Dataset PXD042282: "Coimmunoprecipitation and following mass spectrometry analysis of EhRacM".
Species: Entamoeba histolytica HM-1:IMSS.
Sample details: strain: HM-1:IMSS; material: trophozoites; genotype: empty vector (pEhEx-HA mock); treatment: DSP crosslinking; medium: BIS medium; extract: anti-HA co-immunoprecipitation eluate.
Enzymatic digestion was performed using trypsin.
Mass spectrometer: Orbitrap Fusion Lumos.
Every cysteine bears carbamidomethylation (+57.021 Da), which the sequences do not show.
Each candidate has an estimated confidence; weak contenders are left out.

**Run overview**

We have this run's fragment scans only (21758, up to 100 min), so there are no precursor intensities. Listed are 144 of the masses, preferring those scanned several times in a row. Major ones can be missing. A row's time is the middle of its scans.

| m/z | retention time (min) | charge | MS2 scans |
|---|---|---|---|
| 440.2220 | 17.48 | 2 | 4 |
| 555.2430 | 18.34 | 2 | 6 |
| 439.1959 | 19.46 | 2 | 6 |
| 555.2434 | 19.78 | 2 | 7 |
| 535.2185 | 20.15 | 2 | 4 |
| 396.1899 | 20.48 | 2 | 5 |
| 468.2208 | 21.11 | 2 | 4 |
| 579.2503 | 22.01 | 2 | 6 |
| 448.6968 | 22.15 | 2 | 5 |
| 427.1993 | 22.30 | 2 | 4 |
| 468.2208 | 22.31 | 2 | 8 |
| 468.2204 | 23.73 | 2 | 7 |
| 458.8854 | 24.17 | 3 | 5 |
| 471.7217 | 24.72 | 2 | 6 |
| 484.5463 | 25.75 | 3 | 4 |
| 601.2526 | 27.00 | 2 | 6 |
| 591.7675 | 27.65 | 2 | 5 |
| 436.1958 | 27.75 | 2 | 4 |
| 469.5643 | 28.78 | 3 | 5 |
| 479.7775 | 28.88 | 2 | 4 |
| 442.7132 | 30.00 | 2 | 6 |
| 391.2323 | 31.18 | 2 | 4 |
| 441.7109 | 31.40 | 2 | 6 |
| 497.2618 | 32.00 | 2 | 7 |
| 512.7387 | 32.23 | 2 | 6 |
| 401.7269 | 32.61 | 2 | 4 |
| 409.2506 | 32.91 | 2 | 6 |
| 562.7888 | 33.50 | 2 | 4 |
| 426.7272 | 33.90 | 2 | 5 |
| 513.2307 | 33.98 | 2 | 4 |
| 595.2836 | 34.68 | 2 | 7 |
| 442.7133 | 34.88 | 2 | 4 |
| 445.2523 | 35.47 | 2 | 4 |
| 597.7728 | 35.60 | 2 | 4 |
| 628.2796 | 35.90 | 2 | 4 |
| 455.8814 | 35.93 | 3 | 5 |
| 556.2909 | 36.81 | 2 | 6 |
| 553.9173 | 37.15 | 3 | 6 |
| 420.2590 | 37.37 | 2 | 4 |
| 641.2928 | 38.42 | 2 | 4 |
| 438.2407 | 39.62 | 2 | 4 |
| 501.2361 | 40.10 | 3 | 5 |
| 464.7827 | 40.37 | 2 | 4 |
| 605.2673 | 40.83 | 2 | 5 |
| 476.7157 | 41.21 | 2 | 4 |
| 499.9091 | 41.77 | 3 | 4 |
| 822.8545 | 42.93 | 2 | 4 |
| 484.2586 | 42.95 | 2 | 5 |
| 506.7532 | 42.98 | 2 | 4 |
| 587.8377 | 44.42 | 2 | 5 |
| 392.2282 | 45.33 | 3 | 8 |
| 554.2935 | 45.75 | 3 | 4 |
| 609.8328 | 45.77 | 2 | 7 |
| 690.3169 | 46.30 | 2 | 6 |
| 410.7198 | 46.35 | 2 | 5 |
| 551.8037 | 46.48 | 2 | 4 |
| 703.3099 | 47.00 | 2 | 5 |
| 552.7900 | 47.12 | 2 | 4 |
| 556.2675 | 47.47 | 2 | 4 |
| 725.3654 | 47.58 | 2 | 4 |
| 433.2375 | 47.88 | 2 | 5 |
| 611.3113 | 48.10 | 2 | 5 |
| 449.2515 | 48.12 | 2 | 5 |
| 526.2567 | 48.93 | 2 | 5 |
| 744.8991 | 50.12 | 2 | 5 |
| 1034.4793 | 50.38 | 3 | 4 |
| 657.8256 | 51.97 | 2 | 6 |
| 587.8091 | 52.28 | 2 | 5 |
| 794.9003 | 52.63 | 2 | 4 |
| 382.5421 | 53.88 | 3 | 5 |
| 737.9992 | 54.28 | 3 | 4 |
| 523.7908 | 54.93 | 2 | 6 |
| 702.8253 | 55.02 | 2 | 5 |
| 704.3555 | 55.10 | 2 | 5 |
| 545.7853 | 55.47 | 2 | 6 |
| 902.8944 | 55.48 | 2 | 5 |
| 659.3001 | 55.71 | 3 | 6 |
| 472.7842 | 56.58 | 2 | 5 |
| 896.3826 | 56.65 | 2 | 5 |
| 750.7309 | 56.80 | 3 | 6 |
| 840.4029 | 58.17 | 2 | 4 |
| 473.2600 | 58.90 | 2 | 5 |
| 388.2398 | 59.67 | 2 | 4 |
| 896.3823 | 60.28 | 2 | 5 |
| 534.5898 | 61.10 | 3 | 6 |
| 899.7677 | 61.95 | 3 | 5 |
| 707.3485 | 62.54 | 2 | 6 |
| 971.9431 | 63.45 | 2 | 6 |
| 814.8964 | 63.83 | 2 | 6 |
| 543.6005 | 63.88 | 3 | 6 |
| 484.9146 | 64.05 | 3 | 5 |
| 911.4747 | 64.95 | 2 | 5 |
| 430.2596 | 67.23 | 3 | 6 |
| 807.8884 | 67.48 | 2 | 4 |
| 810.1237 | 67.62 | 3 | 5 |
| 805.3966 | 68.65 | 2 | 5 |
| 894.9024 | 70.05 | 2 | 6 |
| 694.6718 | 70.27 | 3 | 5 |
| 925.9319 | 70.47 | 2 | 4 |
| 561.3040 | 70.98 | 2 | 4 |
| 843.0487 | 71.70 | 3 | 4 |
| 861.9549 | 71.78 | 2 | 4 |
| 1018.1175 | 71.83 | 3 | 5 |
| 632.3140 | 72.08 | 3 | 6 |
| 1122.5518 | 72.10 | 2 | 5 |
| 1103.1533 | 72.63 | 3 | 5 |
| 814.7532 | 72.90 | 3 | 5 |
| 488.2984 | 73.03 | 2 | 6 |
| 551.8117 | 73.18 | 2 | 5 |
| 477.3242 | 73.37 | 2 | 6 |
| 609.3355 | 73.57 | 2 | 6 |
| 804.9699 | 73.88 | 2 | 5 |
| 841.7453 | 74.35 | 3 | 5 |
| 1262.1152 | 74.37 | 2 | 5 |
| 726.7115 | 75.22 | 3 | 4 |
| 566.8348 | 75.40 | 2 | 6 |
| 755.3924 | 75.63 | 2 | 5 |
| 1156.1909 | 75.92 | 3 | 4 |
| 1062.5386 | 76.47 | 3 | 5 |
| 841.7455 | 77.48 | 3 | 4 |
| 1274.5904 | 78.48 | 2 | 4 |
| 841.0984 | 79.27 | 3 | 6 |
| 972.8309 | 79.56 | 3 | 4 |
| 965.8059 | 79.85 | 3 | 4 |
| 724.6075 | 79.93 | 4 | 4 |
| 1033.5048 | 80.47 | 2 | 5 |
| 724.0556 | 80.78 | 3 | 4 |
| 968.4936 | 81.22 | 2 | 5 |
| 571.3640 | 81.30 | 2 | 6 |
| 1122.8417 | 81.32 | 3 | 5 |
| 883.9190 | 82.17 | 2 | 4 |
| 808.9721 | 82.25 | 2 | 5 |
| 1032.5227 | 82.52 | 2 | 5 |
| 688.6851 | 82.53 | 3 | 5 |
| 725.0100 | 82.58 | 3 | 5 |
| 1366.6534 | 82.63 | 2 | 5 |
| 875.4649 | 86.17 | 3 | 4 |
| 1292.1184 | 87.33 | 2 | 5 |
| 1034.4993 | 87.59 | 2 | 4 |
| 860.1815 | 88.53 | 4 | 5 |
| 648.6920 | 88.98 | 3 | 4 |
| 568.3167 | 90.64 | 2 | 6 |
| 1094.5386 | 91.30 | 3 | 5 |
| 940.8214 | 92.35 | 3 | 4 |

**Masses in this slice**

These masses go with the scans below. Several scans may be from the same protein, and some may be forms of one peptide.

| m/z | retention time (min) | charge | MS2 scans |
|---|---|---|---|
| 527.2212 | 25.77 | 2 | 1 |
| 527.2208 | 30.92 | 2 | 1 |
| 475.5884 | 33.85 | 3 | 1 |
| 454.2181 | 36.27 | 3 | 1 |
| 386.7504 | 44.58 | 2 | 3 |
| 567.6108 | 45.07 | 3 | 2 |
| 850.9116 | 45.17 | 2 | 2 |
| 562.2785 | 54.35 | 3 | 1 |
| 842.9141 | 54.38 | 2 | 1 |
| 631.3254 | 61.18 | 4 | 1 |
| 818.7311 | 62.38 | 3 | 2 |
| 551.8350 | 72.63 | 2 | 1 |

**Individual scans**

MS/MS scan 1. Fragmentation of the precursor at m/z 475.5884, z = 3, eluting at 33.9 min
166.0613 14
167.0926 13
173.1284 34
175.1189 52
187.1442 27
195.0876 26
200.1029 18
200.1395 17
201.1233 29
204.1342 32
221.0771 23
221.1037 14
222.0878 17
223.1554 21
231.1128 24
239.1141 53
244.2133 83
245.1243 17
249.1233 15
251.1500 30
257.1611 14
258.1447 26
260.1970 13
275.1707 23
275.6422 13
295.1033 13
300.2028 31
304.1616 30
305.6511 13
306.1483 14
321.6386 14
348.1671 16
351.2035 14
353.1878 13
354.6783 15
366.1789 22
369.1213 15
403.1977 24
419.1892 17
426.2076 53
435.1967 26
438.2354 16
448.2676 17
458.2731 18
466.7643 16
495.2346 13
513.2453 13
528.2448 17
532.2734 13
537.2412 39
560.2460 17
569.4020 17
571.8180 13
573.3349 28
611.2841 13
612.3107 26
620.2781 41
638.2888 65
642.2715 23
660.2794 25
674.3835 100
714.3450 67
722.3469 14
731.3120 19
Explained peaks:
y_2 +QK: 275.1707
y_5 +VAQ: 573.3349
y_6 +T: 674.3835
b_2 +HL: 251.1500
b_3 +D: 366.1789
b_5 +GN: 537.2412
b_6 +T: 638.2888
y_2-H2O: 257.1611
y_2-NH3: 258.1447
b_3-H2O: 348.1671
b_6-H2O: 620.2781
a_2: 223.1554
Best candidate: HLDGNTITVAQQK
Confidence in the match: 99%

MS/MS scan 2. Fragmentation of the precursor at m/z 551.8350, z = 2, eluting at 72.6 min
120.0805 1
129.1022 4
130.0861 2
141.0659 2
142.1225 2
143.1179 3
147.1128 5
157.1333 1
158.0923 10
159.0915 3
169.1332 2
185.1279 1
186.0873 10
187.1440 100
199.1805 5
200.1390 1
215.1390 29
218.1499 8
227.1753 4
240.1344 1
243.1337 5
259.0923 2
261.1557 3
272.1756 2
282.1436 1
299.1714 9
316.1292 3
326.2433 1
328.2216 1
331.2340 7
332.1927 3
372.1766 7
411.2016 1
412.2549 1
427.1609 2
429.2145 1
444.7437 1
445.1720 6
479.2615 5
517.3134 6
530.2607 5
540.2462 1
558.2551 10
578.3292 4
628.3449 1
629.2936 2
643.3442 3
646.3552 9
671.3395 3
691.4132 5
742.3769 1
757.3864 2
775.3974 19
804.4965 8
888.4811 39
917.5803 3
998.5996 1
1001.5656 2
Explained peaks:
y_1 +K: 147.1128
y_2 +N: 261.1557
y_3 +A: 332.1927
y_4 +F: 479.2615
y_5 +V: 578.3292
y_6 +L: 691.4132
y_7 +L: 804.4965
y_8 +I: 917.5803
b_2 +NA: 186.0873
b_3 +I: 299.1714
b_4 +L: 412.2549
y_1-H2O: 129.1022
y_1-NH3: 130.0861
b_3-NH3: 282.1436
a_2: 158.0923
F immonium: 120.0805
Best candidate: NAILLVFANK
Confidence in the match: 99%
Looks chimeric with: TLLEEWIAK [z=2] - b_2 215.1390, y_2 218.1499, b_3 328.2216, y_3 331.2340, y_4 517.3134, y_5 646.3552, y_6 775.3974, y_7 888.4811, y_8 1001.5656

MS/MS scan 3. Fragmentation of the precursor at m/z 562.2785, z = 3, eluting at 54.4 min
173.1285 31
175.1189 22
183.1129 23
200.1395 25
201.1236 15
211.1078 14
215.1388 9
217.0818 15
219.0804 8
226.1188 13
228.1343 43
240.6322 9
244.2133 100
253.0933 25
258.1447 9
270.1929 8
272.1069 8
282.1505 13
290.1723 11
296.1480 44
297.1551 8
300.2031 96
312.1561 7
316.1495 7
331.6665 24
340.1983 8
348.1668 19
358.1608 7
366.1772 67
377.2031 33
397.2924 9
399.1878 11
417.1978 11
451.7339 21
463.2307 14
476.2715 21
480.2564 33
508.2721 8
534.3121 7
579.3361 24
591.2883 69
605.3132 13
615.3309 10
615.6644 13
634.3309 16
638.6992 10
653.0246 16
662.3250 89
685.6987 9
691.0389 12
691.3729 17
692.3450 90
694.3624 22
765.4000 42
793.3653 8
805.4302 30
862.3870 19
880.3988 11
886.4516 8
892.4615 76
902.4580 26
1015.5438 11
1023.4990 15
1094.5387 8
Explained peaks:
y_3 +TEK: 377.2031
y_4 +V: 476.2715
y_5 +E: 605.3132
y_6 +S: 692.3450
y_7 +I: 805.4302
y_8 +S: 892.4615
y_9 +M: 1023.4990
y_10 +A: 1094.5387
b_2 +HD: 253.0933
b_3 +L: 366.1772
b_4 +P: 463.2307
b_5 +Q: 591.2883
b_5^2: 296.1480
b_6 +A: 662.3250
b_6^2: 331.6665
b_7 +M: 793.3653
b_8 +S: 880.3988
y_2-H2O: 258.1447
b_3-H2O: 348.1668
b_8-H2O: 862.3870
a_6: 634.3309
int. SI-CO: 173.1285
int. SI-H2O: 183.1129
int. SI: 201.1236
int. SE: 217.0818
int. MS: 219.0804
int. PQ: 226.1188
int. PQA: 297.1551
int. SEV: 316.1495
int. SISE: 417.1978
Best candidate: HDLPQAMSISEVTEK
Confidence in the match: 99%

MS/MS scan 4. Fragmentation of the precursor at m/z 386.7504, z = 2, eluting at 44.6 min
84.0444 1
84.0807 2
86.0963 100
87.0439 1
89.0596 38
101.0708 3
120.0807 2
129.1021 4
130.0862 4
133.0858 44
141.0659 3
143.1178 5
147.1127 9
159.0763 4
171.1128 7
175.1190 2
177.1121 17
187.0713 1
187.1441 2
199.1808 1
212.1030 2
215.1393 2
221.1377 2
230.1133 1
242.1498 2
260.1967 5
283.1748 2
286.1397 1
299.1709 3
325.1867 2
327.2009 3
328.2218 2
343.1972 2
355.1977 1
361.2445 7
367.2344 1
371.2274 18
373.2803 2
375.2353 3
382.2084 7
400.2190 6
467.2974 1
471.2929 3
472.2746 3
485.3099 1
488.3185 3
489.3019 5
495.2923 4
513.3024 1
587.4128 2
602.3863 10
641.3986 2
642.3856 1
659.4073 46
Explained peaks:
y_1 +K: 147.1127
y_2 +I: 260.1967
y_3 +T: 361.2445
y_4 +Q: 489.3019
y_5 +L: 602.3863
y_6 +G: 659.4073
b_2 +LG: 171.1128
b_5 +LQT: 513.3024
y_1-H2O: 129.1021
y_1-NH3: 130.0862
y_4-H2O: 471.2929
y_4-NH3: 472.2746
y_6-H2O: 641.3986
y_6-NH3: 642.3856
b_5-H2O: 495.2923
a_2: 143.1178
a_5: 485.3099
int. TI-CO: 187.1441
int. QT-H2O: 212.1030
int. TI: 215.1393
int. QT: 230.1133
int. LQ: 242.1498
int. GLQ: 299.1709
int. LQT-H2O: 325.1867
int. LQT: 343.1972
int. GLQT: 400.2190
Q-NH3 immonium: 84.0444
K-NH3 immonium: 84.0807
L/I immonium: 86.0963
Q immonium: 101.0708
Best candidate: LGLQTIK
Confidence in the match: 99%

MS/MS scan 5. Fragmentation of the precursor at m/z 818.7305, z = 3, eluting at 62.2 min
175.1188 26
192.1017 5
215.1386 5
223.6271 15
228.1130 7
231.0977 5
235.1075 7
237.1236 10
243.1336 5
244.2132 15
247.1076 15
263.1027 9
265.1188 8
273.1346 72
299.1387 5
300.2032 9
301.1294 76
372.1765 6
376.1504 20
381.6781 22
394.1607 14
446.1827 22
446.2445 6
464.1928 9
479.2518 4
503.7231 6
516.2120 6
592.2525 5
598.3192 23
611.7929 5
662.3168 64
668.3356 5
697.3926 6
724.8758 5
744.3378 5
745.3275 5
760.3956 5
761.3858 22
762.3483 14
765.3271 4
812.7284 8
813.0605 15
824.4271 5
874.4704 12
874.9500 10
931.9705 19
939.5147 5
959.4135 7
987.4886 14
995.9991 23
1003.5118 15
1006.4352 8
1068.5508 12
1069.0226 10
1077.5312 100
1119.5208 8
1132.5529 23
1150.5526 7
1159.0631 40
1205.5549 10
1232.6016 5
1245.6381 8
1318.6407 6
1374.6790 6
Explained peaks:
y_1 +R: 175.1188
y_3 +RD: 446.2445
y_3^2: 223.6271
y_6 +SND: 762.3483
y_6^2: 381.6781
y_10^2: 611.7929
y_11^2 +I: 668.3356
y_12^2 +I: 724.8758
y_13^2 +A: 760.3956
y_14^2 +Q: 824.4271
y_15^2 +T: 874.9500
y_16^2 +N: 931.9705
y_17^2 +Q: 995.9991
y_18^2 +Y: 1077.5312
y_19^2 +Y: 1159.0631
b_2 +HY: 301.1294
b_3 +Y: 464.1928
b_4 +Q: 592.2525
b_8: 1006.4352
b_8^2: 503.7231
b_9 +I: 1119.5208
b_10 +I: 1232.6016
y_6-H2O: 744.3378
y_6-NH3: 745.3275
y_8-NH3: 959.4135
y_10-NH3: 1205.5549
y_11-NH3: 1318.6407
y_17-NH3^2: 987.4886
y_18-NH3^2: 1069.0226
y_19-NH3^2: 1150.5526
b_3-H2O: 446.1827
a_2: 273.1346
precursor-H2O^3: 812.7284
precursor-NH3^3: 813.0605
Best candidate: HYYQNTQAIIFVVDSNDRDR
Confidence in the match: 99%

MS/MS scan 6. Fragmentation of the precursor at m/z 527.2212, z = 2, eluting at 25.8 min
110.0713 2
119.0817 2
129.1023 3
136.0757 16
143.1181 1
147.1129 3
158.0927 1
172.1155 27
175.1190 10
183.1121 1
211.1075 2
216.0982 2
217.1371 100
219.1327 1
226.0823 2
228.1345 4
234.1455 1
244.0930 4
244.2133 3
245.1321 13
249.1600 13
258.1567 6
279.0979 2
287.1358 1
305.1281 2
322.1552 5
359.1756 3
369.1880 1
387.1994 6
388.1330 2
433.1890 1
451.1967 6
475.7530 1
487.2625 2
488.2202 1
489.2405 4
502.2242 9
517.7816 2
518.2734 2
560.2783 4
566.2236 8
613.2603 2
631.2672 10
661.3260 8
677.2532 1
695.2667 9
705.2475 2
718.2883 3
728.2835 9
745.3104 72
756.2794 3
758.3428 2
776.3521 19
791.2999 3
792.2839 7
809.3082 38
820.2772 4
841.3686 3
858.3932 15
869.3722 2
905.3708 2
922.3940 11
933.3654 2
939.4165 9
Explained peaks:
y_1 +R: 175.1190
y_2 +M(ox): 322.1552
y_3 +E: 451.1967
y_4 +D: 566.2236
y_5 +E: 695.2667
y_6 +N: 809.3082
y_7 +L: 922.3940
b_2 +ML: 245.1321
b_3 +N: 359.1756
b_4 +E: 488.2202
y_1-NH3: 158.0927
y_2-CH4SO: 258.1567
y_2-NH3: 305.1281
y_3-CH4SO: 387.1994
y_3-H2O: 433.1890
y_4-CH4SO: 502.2242
y_5-CH4SO: 631.2672
y_5-H2O: 677.2532
y_6-CH4SO: 745.3104
y_6-H2O: 791.2999
y_6-NH3: 792.2839
y_7-CH4SO: 858.3932
y_7-NH3: 905.3708
a_2: 217.1371
int. NE-CO: 216.0982
int. NE-H2O: 226.0823
int. LN: 228.1345
int. NE: 244.0930
Best candidate: MLNEDEM(ox)R
Confidence in the match: 99%
Looks chimeric with: IYDTAGQER [z=2] - y_4 489.2405, y_5 560.2783, y_6 661.3260, y_7 776.3521, y_8 939.4165

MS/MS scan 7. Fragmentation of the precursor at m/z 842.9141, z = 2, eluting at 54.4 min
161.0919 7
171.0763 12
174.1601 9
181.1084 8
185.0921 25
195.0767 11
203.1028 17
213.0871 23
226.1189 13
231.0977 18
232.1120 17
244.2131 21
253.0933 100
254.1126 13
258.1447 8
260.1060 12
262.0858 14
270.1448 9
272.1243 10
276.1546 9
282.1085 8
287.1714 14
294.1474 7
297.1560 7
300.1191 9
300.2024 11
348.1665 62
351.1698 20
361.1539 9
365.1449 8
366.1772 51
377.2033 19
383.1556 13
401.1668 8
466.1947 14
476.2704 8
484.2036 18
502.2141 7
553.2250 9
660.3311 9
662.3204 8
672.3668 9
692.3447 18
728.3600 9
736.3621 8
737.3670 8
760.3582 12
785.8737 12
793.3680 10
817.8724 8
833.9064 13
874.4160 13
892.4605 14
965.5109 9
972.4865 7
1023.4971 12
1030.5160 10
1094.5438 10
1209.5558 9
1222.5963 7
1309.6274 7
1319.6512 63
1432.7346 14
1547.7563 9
The same neutral mass as scan 3, in a different charge state and at about the same time. Shared peaks include that scan's b_6, b_7, y_3, y_4, y_6, y_8, y_9 and y_10.
Explained peaks:
y_2 +EK: 276.1546
y_3 +T: 377.2033
y_4 +V: 476.2704
y_6 +SE: 692.3447
y_8 +SI: 892.4605
y_9 +M: 1023.4971
y_10 +A: 1094.5438
y_11 +Q: 1222.5963
y_12 +P: 1319.6512
y_12^2: 660.3311
y_13 +L: 1432.7346
y_14 +D: 1547.7563
b_2 +HD: 253.0933
b_3 +L: 366.1772
b_6 +PQA: 662.3204
b_7 +M: 793.3680
b_11: 1209.5558
y_2-H2O: 258.1447
b_3-H2O: 348.1665
precursor-H2O^2: 833.9064
int. TE-CO: 203.1028
int. TE-H2O: 213.0871
int. PQ: 226.1189
int. TE: 231.0977
int. PQA: 297.1560
Best candidate: HDLPQAMSISEVTEK
Confidence in the match: 99%

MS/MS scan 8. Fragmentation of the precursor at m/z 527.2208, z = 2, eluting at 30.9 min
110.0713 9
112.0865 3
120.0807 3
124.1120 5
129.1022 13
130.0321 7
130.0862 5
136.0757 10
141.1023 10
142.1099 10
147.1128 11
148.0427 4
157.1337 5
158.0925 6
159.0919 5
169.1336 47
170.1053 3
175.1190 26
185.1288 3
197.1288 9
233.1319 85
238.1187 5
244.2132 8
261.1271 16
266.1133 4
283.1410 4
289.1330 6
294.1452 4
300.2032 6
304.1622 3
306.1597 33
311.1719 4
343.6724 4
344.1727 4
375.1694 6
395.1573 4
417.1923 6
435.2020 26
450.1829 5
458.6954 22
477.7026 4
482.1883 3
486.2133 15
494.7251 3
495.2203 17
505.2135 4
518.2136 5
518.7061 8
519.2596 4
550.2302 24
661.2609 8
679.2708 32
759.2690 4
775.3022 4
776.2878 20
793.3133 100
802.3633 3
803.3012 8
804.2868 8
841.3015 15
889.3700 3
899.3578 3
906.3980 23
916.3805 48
Explained peaks:
y_1 +R: 175.1190
y_2 +M: 306.1597
y_3 +E: 435.2020
y_4 +D: 550.2302
y_5 +E: 679.2708
y_6 +N: 793.3133
y_7 +L: 906.3980
b_2 +M(ox)L: 261.1271
b_3 +N: 375.1694
y_1-NH3: 158.0925
y_2-NH3: 289.1330
y_3-H2O: 417.1923
y_5-H2O: 661.2609
y_6-H2O: 775.3022
y_6-NH3: 776.2878
y_7-NH3: 889.3700
b_2-CH4SO: 197.1288
b_3-CH4SO: 311.1719
a_2: 233.1319
precursor-CH4SO^2: 495.2203
precursor-H2O^2: 518.2136
precursor-NH3^2: 518.7061
R-NH3 immonium: 112.0865
Best candidate: M(ox)LNEDEMR
Confidence in the match: 99%

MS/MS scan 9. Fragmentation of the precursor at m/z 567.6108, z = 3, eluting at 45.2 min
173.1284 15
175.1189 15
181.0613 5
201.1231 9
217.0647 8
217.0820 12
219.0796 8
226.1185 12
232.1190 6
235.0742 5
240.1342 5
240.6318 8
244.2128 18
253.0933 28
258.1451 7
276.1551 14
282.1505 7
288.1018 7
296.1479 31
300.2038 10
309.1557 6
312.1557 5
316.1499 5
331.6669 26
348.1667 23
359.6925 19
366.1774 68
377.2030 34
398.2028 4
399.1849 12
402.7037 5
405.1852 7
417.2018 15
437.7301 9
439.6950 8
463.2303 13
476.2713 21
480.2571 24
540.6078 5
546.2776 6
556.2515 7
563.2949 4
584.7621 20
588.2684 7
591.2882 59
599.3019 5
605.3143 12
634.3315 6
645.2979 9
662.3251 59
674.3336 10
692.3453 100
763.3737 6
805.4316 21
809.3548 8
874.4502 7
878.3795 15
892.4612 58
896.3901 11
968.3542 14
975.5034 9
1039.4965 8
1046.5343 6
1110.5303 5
Relative to scan 3, the neutral mass is about 16.00 Da heavier. Recurring here: scan 3's b_6, b_6^2, y_3, y_4, y_5, y_6, y_7 and y_8. Moved by the same mass: that scan's b_7 to 809.3548, b_8 to 896.3901, y_9 to 1039.4965, y_10 to 1110.5303.
Explained peaks:
y_2 +EK: 276.1551
y_3 +T: 377.2030
y_4 +V: 476.2713
y_5 +E: 605.3143
y_6 +S: 692.3453
y_7 +I: 805.4316
y_8 +S: 892.4612
y_9 +M(ox): 1039.4965
y_10 +A: 1110.5303
b_2 +HD: 253.0933
b_3 +L: 366.1774
b_4 +P: 463.2303
b_4^2: 232.1190
b_5 +Q: 591.2882
b_5^2: 296.1479
b_6 +A: 662.3251
b_6^2: 331.6669
b_7 +M(ox): 809.3548
b_7^2: 405.1852
b_8 +S: 896.3901
y_2-H2O: 258.1451
y_6-H2O: 674.3336
y_8-H2O: 874.4502
y_8-H2O^2: 437.7301
y_9-CH4SO: 975.5034
y_10-CH4SO: 1046.5343
b_3-H2O: 348.1667
b_6-NH3: 645.2979
b_8-H2O: 878.3795
b_8-H2O^2: 439.6950
a_5: 563.2949
a_6: 634.3315
precursor-CH4SO^3: 546.2776
int. SI-CO: 173.1284
int. SI: 201.1231
int. M(ox)S-H2O: 217.0647
int. SE: 217.0820
int. AM(ox): 219.0796
int. PQ: 226.1185
int. M(ox)S: 235.0742
int. SEV: 316.1499
Best candidate: HDLPQAM(ox)SISEVTEK
Confidence in the match: 99%

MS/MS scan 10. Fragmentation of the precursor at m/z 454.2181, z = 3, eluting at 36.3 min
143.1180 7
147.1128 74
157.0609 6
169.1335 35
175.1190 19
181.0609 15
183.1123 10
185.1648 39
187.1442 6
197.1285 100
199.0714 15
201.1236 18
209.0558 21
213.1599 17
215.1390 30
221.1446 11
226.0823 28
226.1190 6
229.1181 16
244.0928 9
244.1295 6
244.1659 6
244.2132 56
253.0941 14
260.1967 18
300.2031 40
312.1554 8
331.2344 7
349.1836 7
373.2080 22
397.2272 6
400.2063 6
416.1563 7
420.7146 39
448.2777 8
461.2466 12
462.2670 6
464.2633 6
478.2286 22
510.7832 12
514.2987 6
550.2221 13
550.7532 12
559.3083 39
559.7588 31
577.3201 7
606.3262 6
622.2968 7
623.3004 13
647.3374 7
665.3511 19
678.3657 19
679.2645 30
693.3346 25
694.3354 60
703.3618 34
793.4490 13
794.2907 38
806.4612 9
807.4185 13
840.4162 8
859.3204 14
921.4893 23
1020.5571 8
Explained peaks:
y_1 +K: 147.1128
y_2 +L: 260.1967
y_3 +A: 331.2344
y_7: 703.3618
y_8 +H: 840.4162
y_8^2: 420.7146
y_9^2 +D: 478.2286
y_10^2 +Y: 559.7588
y_10-H2O^2: 550.7532
a_2: 215.1390
int. YDH: 416.1563
Best candidate: EIYDHGGEEALK
Confidence in the match: 99%
Looks chimeric with: ENPVDKTESTLK [z=3] - b_2 244.0928, y_4 448.2777, y_5 577.3201, y_6 678.3657, y_7 806.4612, y_8 921.4893, y_9 1020.5571

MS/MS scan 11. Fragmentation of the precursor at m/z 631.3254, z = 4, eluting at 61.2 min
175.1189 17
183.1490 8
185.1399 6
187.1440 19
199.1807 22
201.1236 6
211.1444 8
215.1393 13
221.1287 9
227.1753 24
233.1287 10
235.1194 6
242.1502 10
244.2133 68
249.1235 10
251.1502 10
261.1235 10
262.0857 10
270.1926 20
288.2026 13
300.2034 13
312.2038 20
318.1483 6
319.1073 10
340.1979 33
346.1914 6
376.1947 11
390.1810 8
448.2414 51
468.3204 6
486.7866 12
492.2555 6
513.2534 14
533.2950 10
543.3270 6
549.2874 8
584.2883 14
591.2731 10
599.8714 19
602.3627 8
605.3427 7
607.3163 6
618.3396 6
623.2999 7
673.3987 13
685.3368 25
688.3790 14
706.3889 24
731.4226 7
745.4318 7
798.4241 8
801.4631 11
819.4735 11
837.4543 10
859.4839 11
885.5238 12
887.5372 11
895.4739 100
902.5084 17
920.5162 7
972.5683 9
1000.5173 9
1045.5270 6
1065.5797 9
Explained peaks:
y_1 +R: 175.1189
y_3 +SN: 376.1947
y_4 +H: 513.2534
y_5 +A: 584.2883
y_6 +T: 685.3368
y_7 +L: 798.4241
y_8 +P: 895.4739
y_8^2: 448.2414
y_10 +GL: 1065.5797
y_10^2: 533.2950
b_2 +IT: 215.1393
b_6: 607.3163
b_7 +V: 706.3889
b_8 +I: 819.4735
b_9 +T: 920.5162
b_7-H2O: 688.3790
b_8-H2O: 801.4631
b_9-H2O: 902.5084
a_2: 187.1440
int. LP-CO: 183.1490
int. TV: 201.1236
int. LP: 211.1444
int. TF-CO: 221.1287
int. PH: 235.1194
int. TF: 249.1235
int. NM(ox): 262.0857
int. M(ox)GL: 318.1483
int. NM(ox)G: 319.1073
int. PHGTV: 492.2555
int. PHGTVI: 605.3427
Best candidate: ITPHGTVITFENM(ox)GLPLTAHSNR
Confidence in the match: 99%

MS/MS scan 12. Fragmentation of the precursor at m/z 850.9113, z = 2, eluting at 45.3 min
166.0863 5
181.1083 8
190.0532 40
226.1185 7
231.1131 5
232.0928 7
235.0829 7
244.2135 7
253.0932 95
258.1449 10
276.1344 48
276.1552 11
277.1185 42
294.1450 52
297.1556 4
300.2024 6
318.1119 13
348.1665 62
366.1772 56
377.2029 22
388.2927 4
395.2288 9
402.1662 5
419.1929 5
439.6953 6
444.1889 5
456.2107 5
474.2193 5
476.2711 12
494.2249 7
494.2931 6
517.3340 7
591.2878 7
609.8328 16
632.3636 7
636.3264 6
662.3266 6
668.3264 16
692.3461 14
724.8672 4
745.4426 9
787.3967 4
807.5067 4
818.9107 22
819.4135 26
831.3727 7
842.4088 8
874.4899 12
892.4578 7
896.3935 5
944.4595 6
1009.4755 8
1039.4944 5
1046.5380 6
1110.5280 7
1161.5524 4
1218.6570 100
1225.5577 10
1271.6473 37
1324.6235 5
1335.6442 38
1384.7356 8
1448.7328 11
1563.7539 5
The same neutral mass as scan 9, at another charge and at about the same time. Recurring here: scan 9's b_8, y_2, y_3, y_4, y_6, y_8, y_9 and y_10.
Explained peaks:
y_2 +EK: 276.1552
y_3 +T: 377.2029
y_4 +V: 476.2711
y_6 +SE: 692.3461
y_8 +SI: 892.4578
y_9 +M(ox): 1039.4944
y_10 +A: 1110.5280
y_12 +PQ: 1335.6442
y_12^2: 668.3264
y_13 +L: 1448.7328
y_13^2: 724.8672
y_14 +D: 1563.7539
b_2 +HD: 253.0932
b_3 +L: 366.1772
b_5 +PQ: 591.2878
b_6 +A: 662.3266
b_8 +M(ox)S: 896.3935
b_9 +I: 1009.4755
b_11 +SE: 1225.5577
b_12 +V: 1324.6235
y_2-H2O: 258.1449
y_10-CH4SO: 1046.5380
y_12-CH4SO: 1271.6473
y_12-CH4SO^2: 636.3264
y_13-CH4SO: 1384.7356
b_2-H2O: 235.0829
b_3-H2O: 348.1665
b_8-H2O^2: 439.6953
b_11-CH4SO: 1161.5524
precursor-CH4SO^2: 818.9107
int. PQ: 226.1185
int. PQA: 297.1556
int. AM(ox)SI: 419.1929
int. PQAM(ox): 444.1889
precursor-CH4SO^2 iso1: 819.4135
Best candidate: HDLPQAM(ox)SISEVTEK
Confidence in the match: 99%

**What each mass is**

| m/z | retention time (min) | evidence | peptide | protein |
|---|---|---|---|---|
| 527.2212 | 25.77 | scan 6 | MLNEDEM(ox)R | ADP-ribosylation factor (C4LXL1) |
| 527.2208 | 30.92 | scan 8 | M(ox)LNEDEMR | ADP-ribosylation factor (C4LXL1) |
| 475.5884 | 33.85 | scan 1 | HLDGNTITVAQQK | DnaJ family protein (C4LUK8) |
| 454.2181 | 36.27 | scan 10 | EIYDHGGEEALK | DnaJ family protein (C4LUK8) |
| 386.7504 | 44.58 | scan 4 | LGLQTIK | ADP-ribosylation factor (C4LXL1) |
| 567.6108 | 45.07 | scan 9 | HDLPQAM(ox)SISEVTEK | ADP-ribosylation factor (C4LXL1) |
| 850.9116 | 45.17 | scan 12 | HDLPQAM(ox)SISEVTEK | ADP-ribosylation factor (C4LXL1) |
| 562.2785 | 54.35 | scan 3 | HDLPQAMSISEVTEK | ADP-ribosylation factor (C4LXL1) |
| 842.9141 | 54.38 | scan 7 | HDLPQAMSISEVTEK | ADP-ribosylation factor (C4LXL1) |
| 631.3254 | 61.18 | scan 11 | ITPHGTVITFENM(ox)GLPLTAHSNR | DnaJ family protein (C4LUK8) |
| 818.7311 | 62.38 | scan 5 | HYYQNTQAIIFVVDSNDRDR | ADP-ribosylation factor (C4LXL1) |
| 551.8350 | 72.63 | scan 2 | NAILLVFANK | ADP-ribosylation factor (C4LXL1) |

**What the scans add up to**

- Scans 1, 10 and 11: 3 peptides of DnaJ family protein (EHI_022950, C4LUK8). These scans cover residues 73-84 and 303-338 of its 367 residues.
- Scans 2, 3, 4, 5, 6, 7, 8, 9 and 12: 5 peptides of ADP-ribosylation factor (EHI_073470, C4LXL1). These scans cover residues 76-95 and 106-145 of its 174 residues.